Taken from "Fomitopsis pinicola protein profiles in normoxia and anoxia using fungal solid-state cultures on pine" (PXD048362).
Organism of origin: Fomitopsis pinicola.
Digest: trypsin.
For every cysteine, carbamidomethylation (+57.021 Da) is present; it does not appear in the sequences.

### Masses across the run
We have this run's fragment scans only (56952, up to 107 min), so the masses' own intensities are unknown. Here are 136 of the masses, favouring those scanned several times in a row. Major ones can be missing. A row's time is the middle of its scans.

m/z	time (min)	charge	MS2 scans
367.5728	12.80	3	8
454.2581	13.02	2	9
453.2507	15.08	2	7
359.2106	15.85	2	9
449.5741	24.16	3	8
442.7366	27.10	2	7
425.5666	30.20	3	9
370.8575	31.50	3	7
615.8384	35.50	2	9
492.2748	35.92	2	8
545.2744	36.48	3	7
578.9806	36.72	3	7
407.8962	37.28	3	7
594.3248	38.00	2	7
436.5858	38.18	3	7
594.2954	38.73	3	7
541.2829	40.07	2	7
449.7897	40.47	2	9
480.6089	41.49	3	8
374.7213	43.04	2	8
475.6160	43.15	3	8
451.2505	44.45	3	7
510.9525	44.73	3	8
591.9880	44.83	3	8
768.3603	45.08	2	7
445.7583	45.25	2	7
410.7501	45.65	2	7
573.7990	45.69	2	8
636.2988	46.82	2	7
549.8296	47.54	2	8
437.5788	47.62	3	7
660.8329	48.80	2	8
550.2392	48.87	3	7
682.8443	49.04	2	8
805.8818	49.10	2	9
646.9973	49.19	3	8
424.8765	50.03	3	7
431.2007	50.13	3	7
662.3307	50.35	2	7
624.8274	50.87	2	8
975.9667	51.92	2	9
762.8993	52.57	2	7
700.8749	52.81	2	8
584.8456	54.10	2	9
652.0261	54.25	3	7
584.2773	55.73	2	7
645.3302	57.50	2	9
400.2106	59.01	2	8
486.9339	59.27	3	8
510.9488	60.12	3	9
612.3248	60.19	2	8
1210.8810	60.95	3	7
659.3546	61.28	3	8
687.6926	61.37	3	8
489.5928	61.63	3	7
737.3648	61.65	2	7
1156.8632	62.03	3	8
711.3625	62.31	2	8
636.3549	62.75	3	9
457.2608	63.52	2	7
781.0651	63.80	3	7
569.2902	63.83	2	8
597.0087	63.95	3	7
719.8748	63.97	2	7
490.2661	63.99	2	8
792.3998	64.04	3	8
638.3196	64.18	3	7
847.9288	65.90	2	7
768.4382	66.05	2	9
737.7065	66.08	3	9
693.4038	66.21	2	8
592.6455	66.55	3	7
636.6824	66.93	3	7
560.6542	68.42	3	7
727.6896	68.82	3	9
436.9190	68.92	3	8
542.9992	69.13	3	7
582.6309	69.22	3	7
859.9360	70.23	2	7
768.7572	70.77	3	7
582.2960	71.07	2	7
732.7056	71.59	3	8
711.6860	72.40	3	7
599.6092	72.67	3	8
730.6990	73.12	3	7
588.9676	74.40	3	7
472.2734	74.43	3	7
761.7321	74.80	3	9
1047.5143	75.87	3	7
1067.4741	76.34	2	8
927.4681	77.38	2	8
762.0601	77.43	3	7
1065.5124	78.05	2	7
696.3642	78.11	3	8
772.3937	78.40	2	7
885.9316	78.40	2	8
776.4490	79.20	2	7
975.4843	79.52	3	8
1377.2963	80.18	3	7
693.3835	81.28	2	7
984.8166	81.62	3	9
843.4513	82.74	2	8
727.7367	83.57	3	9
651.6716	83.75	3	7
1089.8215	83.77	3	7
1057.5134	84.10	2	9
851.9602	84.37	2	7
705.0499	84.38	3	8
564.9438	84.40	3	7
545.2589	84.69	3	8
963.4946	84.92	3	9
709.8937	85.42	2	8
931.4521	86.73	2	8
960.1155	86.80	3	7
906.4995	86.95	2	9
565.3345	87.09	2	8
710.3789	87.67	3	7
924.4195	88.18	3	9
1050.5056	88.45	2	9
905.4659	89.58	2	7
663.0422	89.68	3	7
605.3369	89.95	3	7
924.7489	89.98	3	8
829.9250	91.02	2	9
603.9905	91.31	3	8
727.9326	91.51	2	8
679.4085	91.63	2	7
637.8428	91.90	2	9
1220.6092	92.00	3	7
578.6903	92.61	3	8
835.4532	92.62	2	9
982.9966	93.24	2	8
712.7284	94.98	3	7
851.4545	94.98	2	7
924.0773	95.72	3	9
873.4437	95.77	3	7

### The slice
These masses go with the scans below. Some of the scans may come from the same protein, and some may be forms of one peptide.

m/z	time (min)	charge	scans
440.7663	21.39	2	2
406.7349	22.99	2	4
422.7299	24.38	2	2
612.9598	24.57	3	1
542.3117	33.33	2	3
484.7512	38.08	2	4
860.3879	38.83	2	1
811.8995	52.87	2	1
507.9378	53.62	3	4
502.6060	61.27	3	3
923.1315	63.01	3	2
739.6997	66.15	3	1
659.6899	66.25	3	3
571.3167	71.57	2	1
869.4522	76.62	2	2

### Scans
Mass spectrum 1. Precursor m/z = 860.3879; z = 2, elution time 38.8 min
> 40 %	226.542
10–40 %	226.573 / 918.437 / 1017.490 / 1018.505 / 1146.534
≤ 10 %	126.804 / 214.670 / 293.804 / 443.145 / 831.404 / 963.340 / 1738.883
Peak identities:
| m/z | ion |
|---|---|
| 1017.49 | y9 |
| 918.44 | y8 |
| 1146.53 | y10 |
| 443.15 | b4-H2O |
| 831.40 | y7 |
Rank 1: ESEDLEVSEDGNQIR [0.90]
Source protein: HTH La-type RNA-binding domain-containing protein (FOMPIDRAFT_1025484, S8DSP1, Fomitopsis schrenkii)

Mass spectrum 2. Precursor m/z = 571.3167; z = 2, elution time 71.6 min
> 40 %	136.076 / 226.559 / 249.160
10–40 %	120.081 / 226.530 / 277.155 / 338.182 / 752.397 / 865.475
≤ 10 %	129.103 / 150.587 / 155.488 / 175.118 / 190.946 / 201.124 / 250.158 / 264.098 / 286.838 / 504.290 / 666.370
Peak identities:
| m/z | ion |
|---|---|
| 136.08 | Y immonium |
| 249.16 | a2 |
| 338.18 | y2 |
| 865.48 | y7 |
| 277.16 | b2 |
| 752.40 | y6 |
| 175.12 | y1 |
| 201.12 | int LS |
Rank 1: YILSVIDYR [0.99]
Source protein: RING-type E3 ubiquitin transferase (FOMPIDRAFT_1035857, S8FN63, Fomitopsis schrenkii)

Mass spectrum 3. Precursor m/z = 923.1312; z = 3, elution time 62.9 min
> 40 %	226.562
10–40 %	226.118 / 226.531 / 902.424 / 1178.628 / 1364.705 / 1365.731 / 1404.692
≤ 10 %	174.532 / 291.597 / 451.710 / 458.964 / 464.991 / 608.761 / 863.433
Peak identities:
| m/z | ion |
|---|---|
| 902.42 | y8 |
| 226.12 | int PGA |
| 1364.71 | b13 |
| 1178.63 | b12 |
| 451.71 | y8^2+ |
Rank 1: VVQEGRPGANGLWPQYIPPTETDSR [0.60]; something else [0.40]
Source protein: Heme haloperoxidase family profile domain-containing protein (FOMPIDRAFT_1048262, S8EAD3, Fomitopsis schrenkii), if the peptide is right

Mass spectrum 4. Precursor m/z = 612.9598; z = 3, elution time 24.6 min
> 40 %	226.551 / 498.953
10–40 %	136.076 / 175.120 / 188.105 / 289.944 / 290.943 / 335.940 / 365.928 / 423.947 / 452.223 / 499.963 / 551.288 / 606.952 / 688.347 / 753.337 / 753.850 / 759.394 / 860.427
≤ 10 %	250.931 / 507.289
Peak identities:
| m/z | ion |
|---|---|
| 551.29 | y4 |
| 452.22 | y3 |
| 860.43 | y7 |
| 688.35 | y5 |
| 175.12 | y1 |
| 606.95 | parent-H2O^3+ |
| 759.39 | y6 |
| 188.11 | a2 |
| 753.34 | y12-NH3^2+ |
| 136.08 | Y immonium |
Rank 1: QSVQENQYTAHVYNR [0.90]
Source protein: Synaptobrevin homolog YKT6 (DAEQUDRAFT_747296, A0A165LSI1, Daedalea quercina)

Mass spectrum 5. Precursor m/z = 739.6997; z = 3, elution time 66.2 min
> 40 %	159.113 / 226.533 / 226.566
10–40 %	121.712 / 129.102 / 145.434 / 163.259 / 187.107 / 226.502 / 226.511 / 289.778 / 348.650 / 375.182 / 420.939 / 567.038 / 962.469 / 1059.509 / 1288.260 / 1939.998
Peak identities:
| m/z | ion |
|---|---|
| 159.11 | a2 |
| 1059.51 | y9 |
| 129.10 | y1-H2O |
| 187.11 | b2 |
| 962.47 | y8 |
Rank 1: SVEGFLNADPKPSWNGEELK [0.60]; something else [0.40]
Source protein: HTH La-type RNA-binding domain-containing protein (FOMPIDRAFT_1025484, S8DSP1, Fomitopsis schrenkii), if the peptide is right

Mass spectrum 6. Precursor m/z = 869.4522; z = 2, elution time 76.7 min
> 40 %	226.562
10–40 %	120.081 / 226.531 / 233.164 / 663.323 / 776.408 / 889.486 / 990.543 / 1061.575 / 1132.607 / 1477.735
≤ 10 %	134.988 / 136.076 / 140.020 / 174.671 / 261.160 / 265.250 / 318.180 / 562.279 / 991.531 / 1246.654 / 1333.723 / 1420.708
Peak identities:
| m/z | ion |
|---|---|
| 1061.58 | y10 |
| 990.54 | y9 |
| 663.32 | y6 |
| 120.08 | F immonium |
| 889.49 | y8 |
| 233.16 | a2 |
| 1132.61 | y11 |
| 776.41 | y7 |
| 1477.74 | y15 |
| 1420.71 | y14 |
| 1246.65 | y12 |
| 318.18 | b3 |
| 562.28 | y5 |
| 261.16 | b2 |
Rank 1: IFGSSNAATLLTICGGR [0.99]
Source protein: Heme haloperoxidase family profile domain-containing protein (FOMPIDRAFT_1048262, S8EAD3, Fomitopsis schrenkii)

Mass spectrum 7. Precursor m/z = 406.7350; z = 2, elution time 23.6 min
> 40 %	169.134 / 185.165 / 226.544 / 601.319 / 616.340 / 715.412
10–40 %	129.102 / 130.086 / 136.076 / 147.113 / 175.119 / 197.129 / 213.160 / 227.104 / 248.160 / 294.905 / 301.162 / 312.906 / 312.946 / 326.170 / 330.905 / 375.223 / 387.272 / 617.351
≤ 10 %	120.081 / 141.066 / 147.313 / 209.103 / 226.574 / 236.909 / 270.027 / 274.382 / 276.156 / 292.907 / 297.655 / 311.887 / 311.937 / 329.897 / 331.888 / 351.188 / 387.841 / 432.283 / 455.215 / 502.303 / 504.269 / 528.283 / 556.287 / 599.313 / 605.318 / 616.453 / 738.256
Peak identities:
| m/z | ion |
|---|---|
| 616.34 | y5 |
| 169.13 | a2 |
| 715.41 | y6 |
| 175.12 | y1 |
| 387.27 | y3 |
| 197.13 | b2 |
| 502.30 | y4 |
| 599.31 | y5-NH3 |
Rank 1: PVNDLVR [0.80]; something else [0.20]
Source protein: RING-type E3 ubiquitin transferase (FOMPIDRAFT_1035857, S8FN63, Fomitopsis schrenkii), if the peptide is right

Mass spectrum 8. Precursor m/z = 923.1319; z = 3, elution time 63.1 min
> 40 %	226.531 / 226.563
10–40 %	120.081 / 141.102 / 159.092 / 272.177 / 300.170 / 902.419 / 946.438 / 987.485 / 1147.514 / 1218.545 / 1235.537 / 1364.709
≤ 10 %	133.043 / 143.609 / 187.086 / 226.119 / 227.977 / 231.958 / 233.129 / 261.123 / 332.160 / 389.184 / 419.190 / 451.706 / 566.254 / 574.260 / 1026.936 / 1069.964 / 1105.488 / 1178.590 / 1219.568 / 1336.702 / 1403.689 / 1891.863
Peak identities:
| m/z | ion |
|---|---|
| 902.42 | y8 |
| 1364.71 | b13 |
| 159.09 | W immonium |
| 451.71 | y8^2+ |
| 1178.59 | y10 |
| 1403.69 | y12 |
Rank 1: VVQEGRPGANGLWPQYIPPTETDSR [0.60]; something else [0.40]
Source protein: Heme haloperoxidase family profile domain-containing protein (FOMPIDRAFT_1048262, S8EAD3, Fomitopsis schrenkii), if the peptide is right

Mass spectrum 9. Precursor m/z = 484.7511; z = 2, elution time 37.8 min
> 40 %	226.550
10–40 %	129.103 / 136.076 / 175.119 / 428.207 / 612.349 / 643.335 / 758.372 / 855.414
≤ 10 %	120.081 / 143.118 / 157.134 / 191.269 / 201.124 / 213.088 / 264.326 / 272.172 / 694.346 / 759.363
Peak identities:
| m/z | ion |
|---|---|
| 428.21 | y7^2+ |
| 758.37 | y6 |
| 855.41 | y7 |
| 643.34 | y5 |
| 175.12 | y1 |
| 272.17 | y2 |
Rank 1: IPDGWQPR [0.99]
Source protein: Heme haloperoxidase family profile domain-containing protein (FOMPIDRAFT_1048262, S8EAD3, Fomitopsis schrenkii)

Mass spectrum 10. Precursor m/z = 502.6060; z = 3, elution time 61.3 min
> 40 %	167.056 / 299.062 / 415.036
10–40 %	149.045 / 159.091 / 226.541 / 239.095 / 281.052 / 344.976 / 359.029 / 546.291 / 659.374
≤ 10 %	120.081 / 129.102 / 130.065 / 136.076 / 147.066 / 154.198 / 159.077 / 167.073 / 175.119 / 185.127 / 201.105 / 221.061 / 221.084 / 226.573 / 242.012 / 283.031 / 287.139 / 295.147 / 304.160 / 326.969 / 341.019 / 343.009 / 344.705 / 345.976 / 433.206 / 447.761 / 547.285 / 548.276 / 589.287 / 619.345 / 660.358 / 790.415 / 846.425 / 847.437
Peak identities:
| m/z | ion |
|---|---|
| 546.29 | y4 |
| 659.37 | y5 |
| 136.08 | Y immonium |
| 304.16 | y2 |
| 175.12 | y1 |
| 433.21 | y3 |
| 790.42 | y6 |
| 847.44 | b7 |
| 619.35 | b5 |
| 287.14 | y2-NH3 |
Rank 1: VKDLYPMLLEER [0.90]
Source protein: Heme haloperoxidase family profile domain-containing protein (FOMPIDRAFT_1048262, S8EAD3, Fomitopsis schrenkii)

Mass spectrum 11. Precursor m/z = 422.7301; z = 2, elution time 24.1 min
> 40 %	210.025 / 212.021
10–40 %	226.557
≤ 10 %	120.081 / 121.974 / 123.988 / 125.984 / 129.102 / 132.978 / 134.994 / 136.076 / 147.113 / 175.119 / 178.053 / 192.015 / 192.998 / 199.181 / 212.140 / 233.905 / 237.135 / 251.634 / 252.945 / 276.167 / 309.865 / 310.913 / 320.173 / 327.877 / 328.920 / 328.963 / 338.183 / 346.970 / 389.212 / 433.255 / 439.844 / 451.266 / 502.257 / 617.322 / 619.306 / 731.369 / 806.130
Peak identities:
| m/z | ion |
|---|---|
| 175.12 | y1 |
| 731.37 | y6 |
| 617.32 | y5 |
| 389.21 | y3 |
Rank 1: INDLVDR [0.65]; something else [0.35]
Source protein: Synaptobrevin homolog YKT6 (DAEQUDRAFT_747296, A0A165LSI1, Daedalea quercina), if the peptide is right

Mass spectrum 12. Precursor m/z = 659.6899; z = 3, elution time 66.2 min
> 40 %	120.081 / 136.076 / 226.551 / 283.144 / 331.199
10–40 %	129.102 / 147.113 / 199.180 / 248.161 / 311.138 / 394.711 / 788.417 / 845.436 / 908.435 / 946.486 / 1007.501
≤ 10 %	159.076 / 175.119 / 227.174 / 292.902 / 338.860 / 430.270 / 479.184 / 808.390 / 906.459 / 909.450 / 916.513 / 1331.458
Peak identities:
| m/z | ion |
|---|---|
| 120.08 | F immonium |
| 129.10 | y1-H2O |
| 199.18 | a2 |
| 845.44 | y8 |
| 394.71 | y7^2+ |
| 788.42 | y7 |
| 946.49 | y9 |
| 147.11 | y1 |
| 248.16 | y2 |
| 227.17 | b2 |
Rank 1: LIKEFLESATGPDNTLTK [0.90]
Source protein: Heme haloperoxidase family profile domain-containing protein (FOMPIDRAFT_1048262, S8EAD3, Fomitopsis schrenkii)
Likely also present: YFVTFDDVPSK, charge 2, m/z 659.32; its peaks: b2 311.14, y3 331.20, y4 430.27, y8 908.44, y9 1007.50

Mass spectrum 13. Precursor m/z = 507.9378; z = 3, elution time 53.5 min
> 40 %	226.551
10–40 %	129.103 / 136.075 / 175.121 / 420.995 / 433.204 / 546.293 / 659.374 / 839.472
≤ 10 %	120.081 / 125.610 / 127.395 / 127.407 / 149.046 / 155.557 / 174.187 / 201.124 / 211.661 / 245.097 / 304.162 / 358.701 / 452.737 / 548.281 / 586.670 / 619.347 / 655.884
Relative to scan 10, the neutral mass is about 16.00 Da heavier. The peaks in common include scan 10's b5, y1, y2, y3, y4 and y5.
Peak identities:
| m/z | ion |
|---|---|
| 136.08 | Y immonium |
| 433.20 | y3 |
| 659.37 | y5 |
| 546.29 | y4 |
| 175.12 | y1 |
| 304.16 | y2 |
| 358.70 | b6^2+ |
| 619.35 | b5 |
Rank 1: VKDLYPM[+15.9949]LLEER [0.99]
Source protein: Heme haloperoxidase family profile domain-containing protein (FOMPIDRAFT_1048262, S8EAD3, Fomitopsis schrenkii)

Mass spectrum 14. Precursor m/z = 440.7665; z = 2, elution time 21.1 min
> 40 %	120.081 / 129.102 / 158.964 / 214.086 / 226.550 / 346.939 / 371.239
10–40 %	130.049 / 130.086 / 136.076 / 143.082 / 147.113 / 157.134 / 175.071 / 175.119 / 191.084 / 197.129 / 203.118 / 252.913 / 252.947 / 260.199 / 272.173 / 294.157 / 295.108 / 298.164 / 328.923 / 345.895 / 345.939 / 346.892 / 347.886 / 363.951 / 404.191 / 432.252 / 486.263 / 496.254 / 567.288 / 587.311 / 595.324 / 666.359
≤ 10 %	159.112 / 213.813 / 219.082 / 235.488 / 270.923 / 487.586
Peak identities: -
Rank 1: no reliable match

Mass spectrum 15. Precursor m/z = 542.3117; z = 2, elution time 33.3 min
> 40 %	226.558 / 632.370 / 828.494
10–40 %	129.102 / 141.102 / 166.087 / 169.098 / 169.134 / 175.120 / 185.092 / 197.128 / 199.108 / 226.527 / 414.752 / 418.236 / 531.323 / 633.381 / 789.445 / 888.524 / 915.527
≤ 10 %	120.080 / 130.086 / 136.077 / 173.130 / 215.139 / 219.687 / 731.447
Peak identities:
| m/z | ion |
|---|---|
| 828.49 | y8 |
| 632.37 | y6 |
| 915.53 | y9 |
| 141.10 | a2 |
| 169.13 | int PV-CO |
| 169.10 | b2 |
| 197.13 | int PV |
| 185.09 | int PS |
| 175.12 | y1 |
| 414.75 | y8^2+ |
| 531.32 | y5 |
| 418.24 | y4 |
| 731.45 | y7 |
| 215.14 | int TI |
Rank 1: APSPVTIAATR [0.99]
Source protein: Heme haloperoxidase family profile domain-containing protein (FOMPIDRAFT_1048262, S8EAD3, Fomitopsis schrenkii)

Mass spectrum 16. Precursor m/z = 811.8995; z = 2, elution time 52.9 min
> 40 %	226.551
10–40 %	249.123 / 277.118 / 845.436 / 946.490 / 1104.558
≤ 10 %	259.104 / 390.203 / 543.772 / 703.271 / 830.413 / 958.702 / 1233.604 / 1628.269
Peak identities:
| m/z | ion |
|---|---|
| 277.12 | b2 |
| 1104.56 | y11 |
| 946.49 | y9 |
| 845.44 | y8 |
| 249.12 | a2 |
| 1233.60 | y12 |
| 259.10 | b2-H2O |
| 390.20 | b3 |
| 543.77 | y11-H2O^2+ |
Rank 1: EFLESATGPDNTLTK [0.90]
Source protein: Heme haloperoxidase family profile domain-containing protein (FOMPIDRAFT_1048262, S8EAD3, Fomitopsis schrenkii)

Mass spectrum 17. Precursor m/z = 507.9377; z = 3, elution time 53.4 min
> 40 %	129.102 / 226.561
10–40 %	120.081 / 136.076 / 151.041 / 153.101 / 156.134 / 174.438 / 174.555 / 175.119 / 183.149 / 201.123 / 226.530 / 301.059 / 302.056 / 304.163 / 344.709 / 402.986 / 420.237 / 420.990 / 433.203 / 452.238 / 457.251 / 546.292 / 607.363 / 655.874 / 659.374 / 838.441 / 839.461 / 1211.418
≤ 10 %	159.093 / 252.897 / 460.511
The same precursor as scan 13 and at about the same time. Recurring here: that scan's y1, y2, y3, y4 and y5.
Peak identities:
| m/z | ion |
|---|---|
| 136.08 | Y immonium |
| 175.12 | y1 |
| 659.37 | y5 |
| 304.16 | y2 |
| 839.46 | y7-CH4SO |
| 433.20 | y3 |
| 420.24 | y7-CH4SO^2+ |
| 452.24 | y7^2+ |
| 546.29 | y4 |
Rank 1: VKDLYPM[+15.9949]LLEER [0.99]
Source protein: Heme haloperoxidase family profile domain-containing protein (FOMPIDRAFT_1048262, S8EAD3, Fomitopsis schrenkii)

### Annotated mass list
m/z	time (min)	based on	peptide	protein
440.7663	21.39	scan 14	unknown	-
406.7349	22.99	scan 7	PVNDLVR (uncertain)	RING-type E3 ubiquitin transferase (S8FN63), if the peptide is right
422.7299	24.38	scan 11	INDLVDR (uncertain)	Synaptobrevin homolog YKT6 (A0A165LSI1), if the peptide is right
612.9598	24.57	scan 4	QSVQENQYTAHVYNR	Synaptobrevin homolog YKT6 (A0A165LSI1)
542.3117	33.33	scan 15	APSPVTIAATR	Heme haloperoxidase family profile domain-containing protein (S8EAD3)
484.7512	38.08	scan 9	IPDGWQPR	Heme haloperoxidase family profile domain-containing protein (S8EAD3)
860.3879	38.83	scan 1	ESEDLEVSEDGNQIR	HTH La-type RNA-binding domain-containing protein (S8DSP1)
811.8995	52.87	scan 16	EFLESATGPDNTLTK	Heme haloperoxidase family profile domain-containing protein (S8EAD3)
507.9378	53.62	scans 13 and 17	VKDLYPM[+15.9949]LLEER	Heme haloperoxidase family profile domain-containing protein (S8EAD3)
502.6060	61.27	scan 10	VKDLYPMLLEER	Heme haloperoxidase family profile domain-containing protein (S8EAD3)
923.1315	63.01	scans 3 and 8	VVQEGRPGANGLWPQYIPPTETDSR (uncertain)	Heme haloperoxidase family profile domain-containing protein (S8EAD3), if the peptide is right
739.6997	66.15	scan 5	SVEGFLNADPKPSWNGEELK (uncertain)	HTH La-type RNA-binding domain-containing protein (S8DSP1), if the peptide is right
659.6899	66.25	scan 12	LIKEFLESATGPDNTLTK	Heme haloperoxidase family profile domain-containing protein (S8EAD3)
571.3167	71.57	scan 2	YILSVIDYR	RING-type E3 ubiquitin transferase (S8FN63)
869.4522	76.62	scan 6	IFGSSNAATLLTICGGR	Heme haloperoxidase family profile domain-containing protein (S8EAD3)

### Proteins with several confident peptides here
- Scans 6, 9, 10, 12, 13, 15, 16 and 17: 6 peptides of Heme haloperoxidase family profile domain-containing protein (FOMPIDRAFT_1048262, S8EAD3, Fomitopsis schrenkii). These scans cover residues 2-12, 172-189 and 218-254 of its 296 residues. Scans 3 and 8 may belong here too.